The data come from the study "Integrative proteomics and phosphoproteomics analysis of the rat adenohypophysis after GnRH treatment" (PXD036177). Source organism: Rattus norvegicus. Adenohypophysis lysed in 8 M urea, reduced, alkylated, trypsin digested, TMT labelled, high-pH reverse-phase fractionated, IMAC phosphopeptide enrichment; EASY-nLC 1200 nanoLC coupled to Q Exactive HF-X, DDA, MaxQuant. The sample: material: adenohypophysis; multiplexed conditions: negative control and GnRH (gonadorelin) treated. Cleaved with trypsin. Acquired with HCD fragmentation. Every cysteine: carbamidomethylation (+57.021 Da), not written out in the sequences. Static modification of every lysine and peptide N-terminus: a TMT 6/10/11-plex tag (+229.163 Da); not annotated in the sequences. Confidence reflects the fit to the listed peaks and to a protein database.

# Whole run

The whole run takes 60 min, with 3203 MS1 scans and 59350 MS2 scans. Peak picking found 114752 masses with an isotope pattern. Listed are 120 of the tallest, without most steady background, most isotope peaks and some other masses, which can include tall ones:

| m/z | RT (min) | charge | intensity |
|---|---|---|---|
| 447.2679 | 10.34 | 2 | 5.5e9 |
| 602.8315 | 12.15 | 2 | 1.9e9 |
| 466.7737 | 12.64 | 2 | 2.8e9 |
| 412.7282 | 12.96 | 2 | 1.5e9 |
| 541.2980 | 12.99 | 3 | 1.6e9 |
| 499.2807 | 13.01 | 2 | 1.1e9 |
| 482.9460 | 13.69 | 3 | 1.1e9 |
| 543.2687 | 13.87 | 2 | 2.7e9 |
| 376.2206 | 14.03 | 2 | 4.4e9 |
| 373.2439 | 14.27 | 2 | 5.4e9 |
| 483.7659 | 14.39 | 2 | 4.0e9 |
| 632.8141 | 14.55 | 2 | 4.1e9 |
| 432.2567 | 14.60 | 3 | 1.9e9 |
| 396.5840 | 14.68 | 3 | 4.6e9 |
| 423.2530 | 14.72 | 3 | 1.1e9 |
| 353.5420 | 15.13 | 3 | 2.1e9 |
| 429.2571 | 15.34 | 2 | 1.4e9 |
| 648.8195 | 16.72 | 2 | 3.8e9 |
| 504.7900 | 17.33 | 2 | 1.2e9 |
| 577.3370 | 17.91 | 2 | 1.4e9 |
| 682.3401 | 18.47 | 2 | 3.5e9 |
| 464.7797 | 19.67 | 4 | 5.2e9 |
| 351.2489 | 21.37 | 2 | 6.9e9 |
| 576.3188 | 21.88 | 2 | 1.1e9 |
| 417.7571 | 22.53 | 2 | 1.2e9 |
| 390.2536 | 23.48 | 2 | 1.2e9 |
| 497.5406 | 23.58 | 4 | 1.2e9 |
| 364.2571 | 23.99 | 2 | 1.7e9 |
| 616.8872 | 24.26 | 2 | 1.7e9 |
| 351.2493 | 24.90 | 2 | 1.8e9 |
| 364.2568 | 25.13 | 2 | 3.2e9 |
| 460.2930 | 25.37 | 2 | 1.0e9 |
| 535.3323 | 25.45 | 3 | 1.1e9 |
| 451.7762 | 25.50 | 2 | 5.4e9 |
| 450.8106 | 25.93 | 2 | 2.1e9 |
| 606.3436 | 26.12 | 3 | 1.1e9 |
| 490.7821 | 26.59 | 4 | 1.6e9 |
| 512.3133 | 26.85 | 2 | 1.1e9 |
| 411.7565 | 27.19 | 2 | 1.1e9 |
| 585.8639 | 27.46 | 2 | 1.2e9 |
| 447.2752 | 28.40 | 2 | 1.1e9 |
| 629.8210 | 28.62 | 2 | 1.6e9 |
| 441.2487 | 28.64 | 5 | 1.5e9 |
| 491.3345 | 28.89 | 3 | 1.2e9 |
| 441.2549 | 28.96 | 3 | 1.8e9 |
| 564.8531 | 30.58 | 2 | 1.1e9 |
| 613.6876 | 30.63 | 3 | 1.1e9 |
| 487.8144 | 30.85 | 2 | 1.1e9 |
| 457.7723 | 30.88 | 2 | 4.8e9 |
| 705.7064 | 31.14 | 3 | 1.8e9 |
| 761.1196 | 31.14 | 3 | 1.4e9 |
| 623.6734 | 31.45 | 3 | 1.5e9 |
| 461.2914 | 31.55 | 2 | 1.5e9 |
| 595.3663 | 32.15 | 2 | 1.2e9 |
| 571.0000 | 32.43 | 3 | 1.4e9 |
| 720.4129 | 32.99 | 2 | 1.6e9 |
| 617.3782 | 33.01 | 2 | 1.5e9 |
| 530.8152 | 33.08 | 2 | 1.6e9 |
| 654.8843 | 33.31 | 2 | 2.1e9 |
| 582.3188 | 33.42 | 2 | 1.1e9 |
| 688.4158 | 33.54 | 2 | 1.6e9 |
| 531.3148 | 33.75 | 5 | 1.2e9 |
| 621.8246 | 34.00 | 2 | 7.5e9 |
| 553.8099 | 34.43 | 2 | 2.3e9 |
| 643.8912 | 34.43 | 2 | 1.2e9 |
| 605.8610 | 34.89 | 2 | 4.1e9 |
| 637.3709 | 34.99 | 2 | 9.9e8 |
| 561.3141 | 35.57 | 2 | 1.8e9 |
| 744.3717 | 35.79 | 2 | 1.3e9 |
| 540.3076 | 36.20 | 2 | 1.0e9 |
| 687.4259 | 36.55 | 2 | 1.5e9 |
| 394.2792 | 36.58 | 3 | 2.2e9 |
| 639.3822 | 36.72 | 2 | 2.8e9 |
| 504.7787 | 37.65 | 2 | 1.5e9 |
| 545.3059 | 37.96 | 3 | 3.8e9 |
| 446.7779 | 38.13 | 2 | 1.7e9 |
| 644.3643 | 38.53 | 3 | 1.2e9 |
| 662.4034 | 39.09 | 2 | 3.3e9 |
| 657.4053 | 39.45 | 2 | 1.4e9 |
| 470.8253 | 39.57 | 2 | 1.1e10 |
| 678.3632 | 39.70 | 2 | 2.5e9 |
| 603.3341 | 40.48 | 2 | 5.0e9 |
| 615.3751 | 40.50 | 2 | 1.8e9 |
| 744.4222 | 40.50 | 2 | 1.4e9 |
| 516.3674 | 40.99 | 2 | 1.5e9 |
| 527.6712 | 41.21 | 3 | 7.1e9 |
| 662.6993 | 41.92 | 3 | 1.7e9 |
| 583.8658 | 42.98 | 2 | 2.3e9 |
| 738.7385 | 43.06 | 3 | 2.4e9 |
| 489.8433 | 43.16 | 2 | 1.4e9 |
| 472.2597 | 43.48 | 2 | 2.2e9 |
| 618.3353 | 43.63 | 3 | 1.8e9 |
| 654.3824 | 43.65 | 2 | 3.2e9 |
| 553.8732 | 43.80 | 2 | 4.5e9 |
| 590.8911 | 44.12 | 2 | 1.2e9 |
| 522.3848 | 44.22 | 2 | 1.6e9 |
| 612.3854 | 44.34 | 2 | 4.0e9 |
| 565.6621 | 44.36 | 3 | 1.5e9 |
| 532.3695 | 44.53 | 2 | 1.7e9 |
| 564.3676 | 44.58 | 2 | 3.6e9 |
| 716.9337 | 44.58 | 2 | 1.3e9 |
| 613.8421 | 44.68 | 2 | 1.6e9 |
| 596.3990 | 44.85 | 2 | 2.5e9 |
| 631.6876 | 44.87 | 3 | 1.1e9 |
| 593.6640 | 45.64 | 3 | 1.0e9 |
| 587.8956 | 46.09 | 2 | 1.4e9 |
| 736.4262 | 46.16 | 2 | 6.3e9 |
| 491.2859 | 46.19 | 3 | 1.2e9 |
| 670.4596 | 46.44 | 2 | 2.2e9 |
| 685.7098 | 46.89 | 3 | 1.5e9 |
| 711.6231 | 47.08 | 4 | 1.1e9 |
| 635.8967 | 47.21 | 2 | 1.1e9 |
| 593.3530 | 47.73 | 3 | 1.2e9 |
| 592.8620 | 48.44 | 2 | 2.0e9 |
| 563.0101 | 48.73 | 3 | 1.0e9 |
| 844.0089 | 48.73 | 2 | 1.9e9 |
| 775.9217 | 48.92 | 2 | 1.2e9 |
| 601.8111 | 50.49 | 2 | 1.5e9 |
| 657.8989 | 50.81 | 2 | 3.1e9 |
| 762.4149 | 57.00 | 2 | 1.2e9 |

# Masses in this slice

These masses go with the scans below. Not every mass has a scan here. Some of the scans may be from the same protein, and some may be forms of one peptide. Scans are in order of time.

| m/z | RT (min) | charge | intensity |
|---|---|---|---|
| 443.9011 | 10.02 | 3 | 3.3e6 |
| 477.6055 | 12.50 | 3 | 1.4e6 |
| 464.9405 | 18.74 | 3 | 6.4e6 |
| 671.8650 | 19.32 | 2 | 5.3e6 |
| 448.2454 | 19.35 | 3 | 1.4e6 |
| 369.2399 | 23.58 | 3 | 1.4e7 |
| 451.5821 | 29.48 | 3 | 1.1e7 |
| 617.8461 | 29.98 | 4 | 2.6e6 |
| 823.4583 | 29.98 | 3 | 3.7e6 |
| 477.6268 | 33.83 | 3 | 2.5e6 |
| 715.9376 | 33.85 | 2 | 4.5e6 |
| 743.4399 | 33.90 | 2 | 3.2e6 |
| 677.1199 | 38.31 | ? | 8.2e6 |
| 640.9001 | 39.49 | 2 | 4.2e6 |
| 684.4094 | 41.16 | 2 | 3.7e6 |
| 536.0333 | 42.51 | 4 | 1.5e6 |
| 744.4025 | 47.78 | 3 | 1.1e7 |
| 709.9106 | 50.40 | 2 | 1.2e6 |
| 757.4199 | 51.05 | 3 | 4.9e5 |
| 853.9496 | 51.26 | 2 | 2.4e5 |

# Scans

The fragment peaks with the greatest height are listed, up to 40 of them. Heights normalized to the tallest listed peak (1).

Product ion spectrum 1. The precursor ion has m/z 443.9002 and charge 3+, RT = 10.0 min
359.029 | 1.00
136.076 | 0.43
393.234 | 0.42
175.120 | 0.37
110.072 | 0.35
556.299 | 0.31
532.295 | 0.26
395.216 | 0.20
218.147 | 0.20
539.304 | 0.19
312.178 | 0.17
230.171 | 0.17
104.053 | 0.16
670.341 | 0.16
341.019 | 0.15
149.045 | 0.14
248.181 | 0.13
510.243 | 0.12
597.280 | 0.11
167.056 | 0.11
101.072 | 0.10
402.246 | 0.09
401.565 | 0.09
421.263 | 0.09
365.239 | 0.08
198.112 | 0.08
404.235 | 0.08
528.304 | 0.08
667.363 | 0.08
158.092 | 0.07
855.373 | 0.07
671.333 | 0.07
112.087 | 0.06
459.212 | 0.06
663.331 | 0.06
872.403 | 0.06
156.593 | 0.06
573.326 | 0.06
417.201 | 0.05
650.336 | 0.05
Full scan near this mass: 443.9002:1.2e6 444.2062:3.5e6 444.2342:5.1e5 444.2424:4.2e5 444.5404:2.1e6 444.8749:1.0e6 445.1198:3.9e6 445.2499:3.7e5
Peaks accounted for: 175.12 is y1, 402.25 is y3, 539.30 is y4, 667.36 is y5, 404.24 is b2, 532.30 is b3, 663.33 is b4, 158.09 is y1-NH3, 650.34 is y5-NH3, 101.07 is Q immonium, 104.05 is M immonium, 110.07 is H immonium, 112.09 is R-NH3 immonium, 230.17 is tag ion
Proposed peptide: SSQMQHNLR
Probability correct: 90%
Could also be: none in contention
Source protein: Aspartate--tRNA ligase, mitochondrial (Dars2, Q3KRD0)

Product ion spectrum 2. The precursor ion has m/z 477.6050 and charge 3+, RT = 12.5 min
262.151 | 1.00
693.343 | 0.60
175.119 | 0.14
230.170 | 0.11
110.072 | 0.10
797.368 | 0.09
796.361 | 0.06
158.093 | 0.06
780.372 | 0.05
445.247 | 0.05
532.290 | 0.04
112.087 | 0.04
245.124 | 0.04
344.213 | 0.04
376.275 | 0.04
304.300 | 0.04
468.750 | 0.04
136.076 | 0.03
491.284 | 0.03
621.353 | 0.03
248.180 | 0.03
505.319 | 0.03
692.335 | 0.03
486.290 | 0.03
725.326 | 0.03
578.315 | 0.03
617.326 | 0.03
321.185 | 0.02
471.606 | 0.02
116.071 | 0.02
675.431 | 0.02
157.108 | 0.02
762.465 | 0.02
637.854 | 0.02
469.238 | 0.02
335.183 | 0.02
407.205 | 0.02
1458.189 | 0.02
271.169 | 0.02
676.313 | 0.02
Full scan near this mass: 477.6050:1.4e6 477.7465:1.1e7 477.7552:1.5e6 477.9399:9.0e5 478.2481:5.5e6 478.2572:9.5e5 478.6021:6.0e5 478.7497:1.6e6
Peaks accounted for: 376.28 is y1, 505.32 is y2, 675.43 is y4, 762.47 is y5, 532.29 is b3, 335.18 is b4++, 407.21 is b6++, 471.61 is precursor-H2O+++, 110.07 is H immonium, 230.17 is tag ion
Proposed peptide: SQSHSGLEK
Probability correct: 75%
Could also be: another sequence or form 25%
Source protein: Cullin-7 (Cul7, D3ZEF4), if the peptide is right

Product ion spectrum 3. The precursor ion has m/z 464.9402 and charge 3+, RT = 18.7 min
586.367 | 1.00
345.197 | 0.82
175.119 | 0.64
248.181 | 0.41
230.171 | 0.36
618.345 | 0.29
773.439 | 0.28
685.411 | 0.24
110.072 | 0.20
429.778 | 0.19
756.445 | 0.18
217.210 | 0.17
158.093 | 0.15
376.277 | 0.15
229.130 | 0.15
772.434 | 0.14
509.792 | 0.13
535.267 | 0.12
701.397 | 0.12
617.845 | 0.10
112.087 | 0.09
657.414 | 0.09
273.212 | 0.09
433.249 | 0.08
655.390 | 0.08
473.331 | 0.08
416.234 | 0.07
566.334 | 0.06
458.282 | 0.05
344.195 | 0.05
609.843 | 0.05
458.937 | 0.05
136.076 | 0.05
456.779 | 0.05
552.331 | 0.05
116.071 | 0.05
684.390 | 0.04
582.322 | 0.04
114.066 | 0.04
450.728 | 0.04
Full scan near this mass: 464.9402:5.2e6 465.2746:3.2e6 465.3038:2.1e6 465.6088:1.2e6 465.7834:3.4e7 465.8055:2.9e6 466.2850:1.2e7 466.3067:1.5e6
Peaks accounted for: 175.12 is y1, 535.27 is y4, 429.78 is b4++, 509.79 is b5++, 566.33 is b6++, 158.09 is y1-NH3, 458.94 is precursor-H2O+++, 112.09 is R-NH3 immonium, 230.17 is tag ion
Proposed peptide: KGVDCLSR
Probability correct: 75%
Could also be: another sequence or form 25%
Source protein: Remodeling and spacing factor 1 (Rsf1, D3ZGQ8), if the peptide is right

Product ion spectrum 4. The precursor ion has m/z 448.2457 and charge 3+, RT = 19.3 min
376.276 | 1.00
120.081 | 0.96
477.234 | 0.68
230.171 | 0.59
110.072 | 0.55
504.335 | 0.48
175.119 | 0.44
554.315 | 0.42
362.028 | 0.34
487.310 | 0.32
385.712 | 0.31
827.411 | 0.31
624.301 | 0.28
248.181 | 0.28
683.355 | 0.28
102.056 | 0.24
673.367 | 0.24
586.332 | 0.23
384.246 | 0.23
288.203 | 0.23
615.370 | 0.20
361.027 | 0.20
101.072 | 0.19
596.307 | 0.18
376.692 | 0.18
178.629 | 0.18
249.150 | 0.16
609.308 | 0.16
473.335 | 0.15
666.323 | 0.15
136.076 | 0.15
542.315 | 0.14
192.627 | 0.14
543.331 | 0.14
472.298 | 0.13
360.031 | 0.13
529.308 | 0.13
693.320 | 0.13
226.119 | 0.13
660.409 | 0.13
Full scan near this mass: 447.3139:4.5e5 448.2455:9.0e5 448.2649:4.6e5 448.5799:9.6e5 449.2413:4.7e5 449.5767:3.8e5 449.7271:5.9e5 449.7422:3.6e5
Peaks accounted for: 376.28 is y1, 504.34 is y2, 477.23 is b2, 624.30 is b3, 487.31 is y2-NH3, 615.37 is y3-NH3, 693.32 is b4-H2O, 596.31 is a3, 101.07 is Q immonium, 120.08 is F immonium, 230.17 is tag ion
Proposed peptide: SCFSQQK
Probability correct: 95%
Could also be: none in contention
Source protein: Dystrobrevin, alpha (Dtna, A0A8I6AQU5)

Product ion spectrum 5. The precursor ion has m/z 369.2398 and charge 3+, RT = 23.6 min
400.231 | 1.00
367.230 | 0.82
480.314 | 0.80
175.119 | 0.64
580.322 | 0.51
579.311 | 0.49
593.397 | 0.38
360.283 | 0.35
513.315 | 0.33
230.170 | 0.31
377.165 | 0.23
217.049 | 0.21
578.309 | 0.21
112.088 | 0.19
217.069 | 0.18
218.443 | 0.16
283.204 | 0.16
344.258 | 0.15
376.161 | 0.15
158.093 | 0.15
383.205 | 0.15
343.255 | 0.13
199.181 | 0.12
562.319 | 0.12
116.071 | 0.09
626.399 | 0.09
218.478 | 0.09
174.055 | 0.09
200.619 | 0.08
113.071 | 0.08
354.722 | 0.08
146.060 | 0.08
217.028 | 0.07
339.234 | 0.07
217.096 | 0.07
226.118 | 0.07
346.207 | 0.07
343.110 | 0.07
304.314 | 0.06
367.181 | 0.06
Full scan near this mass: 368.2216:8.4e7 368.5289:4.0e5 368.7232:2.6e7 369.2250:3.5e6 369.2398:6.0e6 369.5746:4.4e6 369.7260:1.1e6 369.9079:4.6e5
Peaks accounted for: 175.12 is y1, 400.23 is y3, 200.62 is y3++, 513.32 is y4, 626.40 is y5, 367.23 is b1, 480.31 is b2, 593.40 is b3, 158.09 is y1-NH3, 383.21 is y3-NH3, 339.23 is a1, 226.12 is int PQ, 112.09 is R-NH3 immonium, 230.17 is tag ion
Proposed peptide: HIIIPQR
Probability correct: 98%
Could also be: none in contention
Source protein: Lon protease homolog 2, peroxisomal (Lonp2, Q3MIB4)

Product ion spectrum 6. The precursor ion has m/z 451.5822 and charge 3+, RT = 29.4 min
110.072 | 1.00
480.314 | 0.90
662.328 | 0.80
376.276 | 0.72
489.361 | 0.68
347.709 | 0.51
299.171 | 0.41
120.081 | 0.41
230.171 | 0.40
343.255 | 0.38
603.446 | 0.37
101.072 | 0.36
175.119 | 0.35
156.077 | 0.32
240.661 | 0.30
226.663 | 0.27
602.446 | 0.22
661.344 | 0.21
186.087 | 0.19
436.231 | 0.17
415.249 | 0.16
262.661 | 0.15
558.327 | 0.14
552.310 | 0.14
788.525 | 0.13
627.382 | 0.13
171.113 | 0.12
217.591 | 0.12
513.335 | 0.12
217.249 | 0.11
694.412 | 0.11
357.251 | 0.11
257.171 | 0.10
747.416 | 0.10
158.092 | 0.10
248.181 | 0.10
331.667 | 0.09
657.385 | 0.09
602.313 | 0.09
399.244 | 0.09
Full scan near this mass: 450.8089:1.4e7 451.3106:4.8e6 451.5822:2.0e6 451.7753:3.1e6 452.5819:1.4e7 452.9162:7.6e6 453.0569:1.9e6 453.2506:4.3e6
Peaks accounted for: no assignments
Proposed peptide: no confident match

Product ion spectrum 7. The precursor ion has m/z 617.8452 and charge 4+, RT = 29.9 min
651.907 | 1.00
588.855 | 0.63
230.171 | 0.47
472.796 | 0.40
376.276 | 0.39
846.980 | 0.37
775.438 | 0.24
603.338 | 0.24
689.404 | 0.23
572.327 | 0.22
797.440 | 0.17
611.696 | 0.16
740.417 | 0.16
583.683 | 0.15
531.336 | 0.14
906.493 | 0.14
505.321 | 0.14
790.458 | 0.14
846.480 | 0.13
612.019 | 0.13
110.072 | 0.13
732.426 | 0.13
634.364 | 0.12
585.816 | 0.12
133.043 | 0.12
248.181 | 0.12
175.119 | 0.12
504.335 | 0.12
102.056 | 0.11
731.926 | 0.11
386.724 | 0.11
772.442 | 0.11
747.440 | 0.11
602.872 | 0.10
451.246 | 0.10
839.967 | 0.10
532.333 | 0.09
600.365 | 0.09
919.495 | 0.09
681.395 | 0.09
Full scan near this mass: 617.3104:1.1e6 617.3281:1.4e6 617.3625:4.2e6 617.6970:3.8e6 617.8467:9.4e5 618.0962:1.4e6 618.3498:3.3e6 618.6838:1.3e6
Peaks accounted for: 376.28 is y1, 505.32 is y2, 634.36 is y3, 747.44 is y4, 651.91 is y7++, 731.93 is y8++, 775.44 is y9++, 839.97 is y10++, 531.34 is b3, 689.40 is b5, 790.46 is b6, 919.50 is b7, 600.37 is b4-H2O, 772.44 is b6-H2O, 102.06 is E immonium, 133.04 is C(cam) immonium, 230.17 is tag ion, 732.43 is y8++ iso1
Proposed peptide: STLSATESCPTKIEEK
Probability correct: 99%
Could also be: none in contention
Source protein: Remodeling and spacing factor 1 (Rsf1, D3ZGQ8)

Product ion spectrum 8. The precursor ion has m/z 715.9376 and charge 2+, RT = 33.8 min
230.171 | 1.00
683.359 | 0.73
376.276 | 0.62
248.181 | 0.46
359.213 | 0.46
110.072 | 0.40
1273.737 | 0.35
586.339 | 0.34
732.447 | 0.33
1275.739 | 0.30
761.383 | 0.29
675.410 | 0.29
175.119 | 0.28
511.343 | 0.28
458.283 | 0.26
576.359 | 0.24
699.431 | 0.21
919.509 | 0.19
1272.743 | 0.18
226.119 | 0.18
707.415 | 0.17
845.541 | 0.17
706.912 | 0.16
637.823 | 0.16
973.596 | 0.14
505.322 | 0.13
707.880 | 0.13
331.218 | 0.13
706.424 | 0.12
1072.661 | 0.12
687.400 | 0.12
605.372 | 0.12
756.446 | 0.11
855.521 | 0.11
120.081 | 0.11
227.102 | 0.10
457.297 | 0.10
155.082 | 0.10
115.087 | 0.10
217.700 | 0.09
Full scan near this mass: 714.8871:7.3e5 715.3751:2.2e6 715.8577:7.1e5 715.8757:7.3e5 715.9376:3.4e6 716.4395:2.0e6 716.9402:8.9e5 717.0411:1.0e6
Peaks accounted for: 376.28 is y1, 505.32 is y2, 576.36 is y3, 732.45 is y5, 845.54 is y6, 973.60 is y7, 1072.66 is y8, 359.21 is b1, 458.28 is b2, 586.34 is b3, 699.43 is b4, 756.45 is b5, 855.52 is b6, 331.22 is a1, 707.42 is precursor-NH3++, 230.17 is tag ion
Proposed peptide: EVQLGVAEK
Probability correct: 99%
Could also be: none in contention
Source protein: RNA-binding motif protein, X-linked 2 (Rbmx2, B0BN49)

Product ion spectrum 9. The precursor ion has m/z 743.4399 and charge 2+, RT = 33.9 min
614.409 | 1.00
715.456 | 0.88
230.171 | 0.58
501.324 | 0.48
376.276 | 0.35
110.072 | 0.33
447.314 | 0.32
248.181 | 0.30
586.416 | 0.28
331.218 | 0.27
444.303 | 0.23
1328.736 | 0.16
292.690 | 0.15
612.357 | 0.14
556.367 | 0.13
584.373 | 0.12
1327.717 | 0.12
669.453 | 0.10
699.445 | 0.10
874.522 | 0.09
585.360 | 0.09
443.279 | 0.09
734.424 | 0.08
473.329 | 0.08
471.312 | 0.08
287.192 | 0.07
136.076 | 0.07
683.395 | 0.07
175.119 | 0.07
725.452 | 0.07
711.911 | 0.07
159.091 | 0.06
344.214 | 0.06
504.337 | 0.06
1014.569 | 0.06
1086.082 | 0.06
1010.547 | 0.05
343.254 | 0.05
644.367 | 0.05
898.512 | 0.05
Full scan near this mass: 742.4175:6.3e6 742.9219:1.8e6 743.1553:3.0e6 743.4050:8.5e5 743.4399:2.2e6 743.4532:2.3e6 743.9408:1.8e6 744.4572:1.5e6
Peaks accounted for: 376.28 is y1, 504.34 is y2, 874.52 is y5, 287.19 is b1, 612.36 is b4, 230.17 is tag ion
Proposed peptide: GPLDLQEQK
Probability correct: 90%
Could also be: none in contention
Source protein: Cullin-7 (Cul7, D3ZEF4)

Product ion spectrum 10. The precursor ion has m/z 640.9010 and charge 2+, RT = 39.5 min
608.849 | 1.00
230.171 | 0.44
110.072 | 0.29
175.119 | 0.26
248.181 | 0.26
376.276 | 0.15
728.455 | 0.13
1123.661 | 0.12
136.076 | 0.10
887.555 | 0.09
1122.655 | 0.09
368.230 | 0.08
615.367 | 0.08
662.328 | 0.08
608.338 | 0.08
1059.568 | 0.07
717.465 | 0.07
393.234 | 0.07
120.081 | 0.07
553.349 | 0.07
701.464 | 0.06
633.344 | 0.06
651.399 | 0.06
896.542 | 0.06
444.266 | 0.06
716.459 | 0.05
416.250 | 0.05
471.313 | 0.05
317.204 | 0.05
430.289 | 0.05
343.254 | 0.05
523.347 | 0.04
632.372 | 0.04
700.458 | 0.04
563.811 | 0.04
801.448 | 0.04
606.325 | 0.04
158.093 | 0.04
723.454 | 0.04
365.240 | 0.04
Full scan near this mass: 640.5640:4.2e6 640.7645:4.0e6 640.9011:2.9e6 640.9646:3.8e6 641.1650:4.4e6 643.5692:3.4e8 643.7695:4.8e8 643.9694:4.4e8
Peaks accounted for: 175.12 is y1, 553.35 is y5, 723.45 is y7, 317.20 is b1, 430.29 is b2, 615.37 is b4, 728.46 is b5, 896.54 is b7, 158.09 is y1-NH3, 368.23 is y3-NH3, 700.46 is a5, 230.17 is tag ion
Proposed peptide: SLQGIPAPLR
Probability correct: 99%
Could also be: none in contention
Source protein: Rabenosyn, RAB effector (Rbsn, D3ZL11)

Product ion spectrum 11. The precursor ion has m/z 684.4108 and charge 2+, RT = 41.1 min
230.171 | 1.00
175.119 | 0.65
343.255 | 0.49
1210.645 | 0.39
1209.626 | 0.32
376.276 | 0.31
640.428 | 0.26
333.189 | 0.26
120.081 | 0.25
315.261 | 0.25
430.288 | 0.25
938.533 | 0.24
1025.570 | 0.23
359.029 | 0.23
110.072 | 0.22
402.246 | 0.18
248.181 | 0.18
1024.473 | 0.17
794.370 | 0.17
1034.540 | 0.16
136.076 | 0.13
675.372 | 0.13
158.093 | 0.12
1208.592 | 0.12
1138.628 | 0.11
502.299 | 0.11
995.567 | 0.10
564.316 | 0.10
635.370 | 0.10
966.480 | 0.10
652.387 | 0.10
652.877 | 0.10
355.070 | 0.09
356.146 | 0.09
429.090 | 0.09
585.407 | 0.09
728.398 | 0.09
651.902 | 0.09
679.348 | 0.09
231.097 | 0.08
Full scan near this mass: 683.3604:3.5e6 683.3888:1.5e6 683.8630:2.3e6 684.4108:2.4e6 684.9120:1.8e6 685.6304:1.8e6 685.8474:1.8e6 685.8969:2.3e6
Peaks accounted for: 175.12 is y1, 502.30 is y4, 728.40 is y6, 938.53 is y8, 1025.57 is y9, 343.26 is b1, 430.29 is b2, 640.43 is b4, 995.57 is b7, 158.09 is y1-NH3, 315.26 is a1, 356.15 is int PEE, 230.17 is tag ion
Proposed peptide: LSPIPEEVVR
Probability correct: 99%
Could also be: none in contention
Source protein: Remodeling and spacing factor 1 (Rsf1, D3ZGQ8)

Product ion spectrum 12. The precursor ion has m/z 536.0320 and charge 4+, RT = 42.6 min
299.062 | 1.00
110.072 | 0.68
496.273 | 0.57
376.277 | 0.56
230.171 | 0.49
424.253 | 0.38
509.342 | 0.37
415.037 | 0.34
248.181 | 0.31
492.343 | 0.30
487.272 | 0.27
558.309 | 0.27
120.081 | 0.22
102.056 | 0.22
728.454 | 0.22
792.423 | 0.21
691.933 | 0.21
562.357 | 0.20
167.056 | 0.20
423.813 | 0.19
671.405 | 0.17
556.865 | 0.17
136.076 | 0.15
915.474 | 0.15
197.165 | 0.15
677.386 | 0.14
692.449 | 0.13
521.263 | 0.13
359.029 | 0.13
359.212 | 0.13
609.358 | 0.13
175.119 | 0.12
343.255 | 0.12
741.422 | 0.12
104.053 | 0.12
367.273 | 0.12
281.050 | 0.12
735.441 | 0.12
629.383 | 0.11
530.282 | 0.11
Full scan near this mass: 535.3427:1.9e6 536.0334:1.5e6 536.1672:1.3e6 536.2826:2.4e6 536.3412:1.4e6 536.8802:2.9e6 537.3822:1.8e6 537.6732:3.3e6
Peaks accounted for: 376.28 is y1, 562.36 is y2, 677.39 is y3, 359.21 is b1, 496.27 is b2, 609.36 is b3, 102.06 is E immonium, 104.05 is M immonium, 110.07 is H immonium, 230.17 is tag ion
Proposed peptide: EHIMQMLQSHDWK
Probability correct: 99%
Could also be: none in contention
Source protein: Ran-binding protein 6 (Ranbp6, D4A634)

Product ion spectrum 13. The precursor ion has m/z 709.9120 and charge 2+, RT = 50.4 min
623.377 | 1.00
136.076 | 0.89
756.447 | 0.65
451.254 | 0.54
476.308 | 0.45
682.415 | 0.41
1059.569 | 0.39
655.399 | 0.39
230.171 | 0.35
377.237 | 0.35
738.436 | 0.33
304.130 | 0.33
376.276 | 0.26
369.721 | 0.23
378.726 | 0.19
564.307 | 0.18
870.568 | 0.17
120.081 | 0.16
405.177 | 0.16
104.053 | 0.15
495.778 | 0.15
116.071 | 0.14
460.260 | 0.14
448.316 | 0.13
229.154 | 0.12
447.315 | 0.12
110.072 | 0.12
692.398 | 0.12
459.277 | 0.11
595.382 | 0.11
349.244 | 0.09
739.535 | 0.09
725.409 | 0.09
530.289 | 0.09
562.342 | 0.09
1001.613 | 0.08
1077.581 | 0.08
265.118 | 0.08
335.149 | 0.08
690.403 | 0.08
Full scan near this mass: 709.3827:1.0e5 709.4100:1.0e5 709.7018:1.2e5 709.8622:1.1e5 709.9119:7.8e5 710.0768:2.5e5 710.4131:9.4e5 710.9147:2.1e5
Peaks accounted for: 116.07 is y1, 229.15 is y2, 459.28 is b3, 655.40 is b5, 756.45 is b6, 1077.58 is b9, 738.44 is b6-H2O, 1059.57 is b9-H2O, 136.08 is Y immonium, 230.17 is tag ion
Proposed peptide: ASAPVTYASLLP
Probability correct: 99%
Could also be: none in contention
Source protein: AP-5 complex subunit mu-1 (Ap5m1, Q499N2)

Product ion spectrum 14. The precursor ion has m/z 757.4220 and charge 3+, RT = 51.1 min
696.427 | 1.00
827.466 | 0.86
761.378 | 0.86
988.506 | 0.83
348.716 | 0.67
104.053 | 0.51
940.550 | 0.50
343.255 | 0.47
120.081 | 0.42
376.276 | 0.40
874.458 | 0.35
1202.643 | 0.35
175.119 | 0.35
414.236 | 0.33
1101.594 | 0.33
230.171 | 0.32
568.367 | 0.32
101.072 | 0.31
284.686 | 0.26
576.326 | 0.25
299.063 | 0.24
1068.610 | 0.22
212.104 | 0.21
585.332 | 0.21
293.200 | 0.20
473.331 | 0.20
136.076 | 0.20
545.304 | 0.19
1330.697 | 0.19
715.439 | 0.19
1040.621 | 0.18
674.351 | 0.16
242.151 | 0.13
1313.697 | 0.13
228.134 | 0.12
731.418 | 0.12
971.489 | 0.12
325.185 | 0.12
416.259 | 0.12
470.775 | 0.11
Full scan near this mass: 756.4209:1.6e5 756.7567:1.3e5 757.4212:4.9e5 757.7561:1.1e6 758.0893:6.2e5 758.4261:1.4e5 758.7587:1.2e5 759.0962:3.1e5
Peaks accounted for: 175.12 is y1, 416.26 is y3, 545.30 is y4, 674.35 is y5, 761.38 is y6, 874.46 is y7, 988.51 is y8, 1101.59 is y9, 1202.64 is y10, 1330.70 is y11, 343.26 is b1, 568.37 is b3, 696.43 is b4, 827.47 is b5, 940.55 is b6, 1068.61 is b7, 971.49 is y8-NH3, 1040.62 is a7, 228.13 is int LN, 242.15 is int LQ, 101.07 is Q immonium, 104.05 is M immonium, 230.17 is tag ion
Proposed peptide: LPQQMLQTLNISEELQR
Probability correct: 99%
Could also be: none in contention
Source protein: Cullin-7 (Cul7, D3ZEF4)

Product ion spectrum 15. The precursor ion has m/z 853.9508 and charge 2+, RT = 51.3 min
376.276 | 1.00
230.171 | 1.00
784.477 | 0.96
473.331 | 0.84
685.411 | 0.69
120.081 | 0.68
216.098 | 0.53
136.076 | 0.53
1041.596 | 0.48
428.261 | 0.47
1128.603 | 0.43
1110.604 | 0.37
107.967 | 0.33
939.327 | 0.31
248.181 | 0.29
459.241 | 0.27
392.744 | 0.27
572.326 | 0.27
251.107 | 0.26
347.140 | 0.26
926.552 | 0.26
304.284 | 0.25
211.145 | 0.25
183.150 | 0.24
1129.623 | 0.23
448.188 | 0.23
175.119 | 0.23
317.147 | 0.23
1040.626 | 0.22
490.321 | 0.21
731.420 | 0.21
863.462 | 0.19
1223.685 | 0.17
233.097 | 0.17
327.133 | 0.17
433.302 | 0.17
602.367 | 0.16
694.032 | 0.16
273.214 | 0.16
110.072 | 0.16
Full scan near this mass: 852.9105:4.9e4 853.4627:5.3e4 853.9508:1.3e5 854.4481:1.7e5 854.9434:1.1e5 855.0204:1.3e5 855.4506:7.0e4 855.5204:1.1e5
Peaks accounted for: 251.11 is y2, 459.24 is b2, 572.33 is b3, 685.41 is b4, 784.48 is b5, 926.55 is b7, 1128.60 is b9, 233.10 is y2-H2O, 347.14 is y3-H2O, 448.19 is y4-H2O, 1110.60 is b9-H2O, 1223.69 is b10-H2O, 317.15 is int TNT, 230.17 is tag ion
Proposed peptide: NDLLVAADSITNTM
Probability correct: 99%
Could also be: none in contention
Source protein: Dystrobrevin, alpha (Dtna, A0A8I6AQU5)

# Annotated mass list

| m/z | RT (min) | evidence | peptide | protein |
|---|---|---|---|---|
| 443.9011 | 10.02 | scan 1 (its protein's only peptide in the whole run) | SSQMQHNLR | Dars2 (rests on one peptide) |
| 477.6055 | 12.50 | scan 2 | SQSHSGLEK (uncertain) | Cul7, if the peptide is right |
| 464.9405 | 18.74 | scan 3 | KGVDCLSR (uncertain) | Rsf1, if the peptide is right |
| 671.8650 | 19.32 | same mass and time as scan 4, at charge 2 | SCFSQQK | Dtna |
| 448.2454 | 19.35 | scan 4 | SCFSQQK | Dtna |
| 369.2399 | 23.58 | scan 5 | HIIIPQR | Lonp2 |
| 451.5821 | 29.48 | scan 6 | unknown | - |
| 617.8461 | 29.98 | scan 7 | STLSATESCPTKIEEK | Rsf1 |
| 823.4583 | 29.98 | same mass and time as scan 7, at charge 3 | STLSATESCPTKIEEK | Rsf1 |
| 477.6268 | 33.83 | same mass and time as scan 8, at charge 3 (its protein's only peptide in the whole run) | EVQLGVAEK | Rbmx2 (rests on one peptide) |
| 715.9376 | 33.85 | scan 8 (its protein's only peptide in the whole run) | EVQLGVAEK | Rbmx2 (rests on one peptide) |
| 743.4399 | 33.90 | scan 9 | GPLDLQEQK | Cul7 |
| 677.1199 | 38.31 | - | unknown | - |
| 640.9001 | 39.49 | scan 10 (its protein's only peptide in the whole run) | SLQGIPAPLR | Rbsn (rests on one peptide) |
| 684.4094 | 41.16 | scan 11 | LSPIPEEVVR | Rsf1 |
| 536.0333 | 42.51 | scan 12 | EHIMQMLQSHDWK | Ranbp6 |
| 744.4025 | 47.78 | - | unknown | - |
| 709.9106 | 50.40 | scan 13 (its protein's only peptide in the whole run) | ASAPVTYASLLP | Ap5m1 (rests on one peptide) |
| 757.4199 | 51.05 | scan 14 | LPQQMLQTLNISEELQR | Cul7 |
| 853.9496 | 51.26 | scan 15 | NDLLVAADSITNTM | Dtna |

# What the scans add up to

- Scans 4 and 15: 2 peptides of Dystrobrevin, alpha (Dtna, A0A8I6AQU5). These scans cover residues 196-202 and 612-625 of its 780 residues.
- Scans 7 and 11: 2 peptides of Remodeling and spacing factor 1 (Rsf1, D3ZGQ8). These scans cover residues 558-573 and 607-616 of its 1448 residues. Scan 3 may belong here too.
- Scans 9 and 14: 2 peptides of Cullin-7 (Cul7, D3ZEF4). These scans cover residues 1277-1293 and 1504-1512 of its 1692 residues. Scan 2 may belong here too.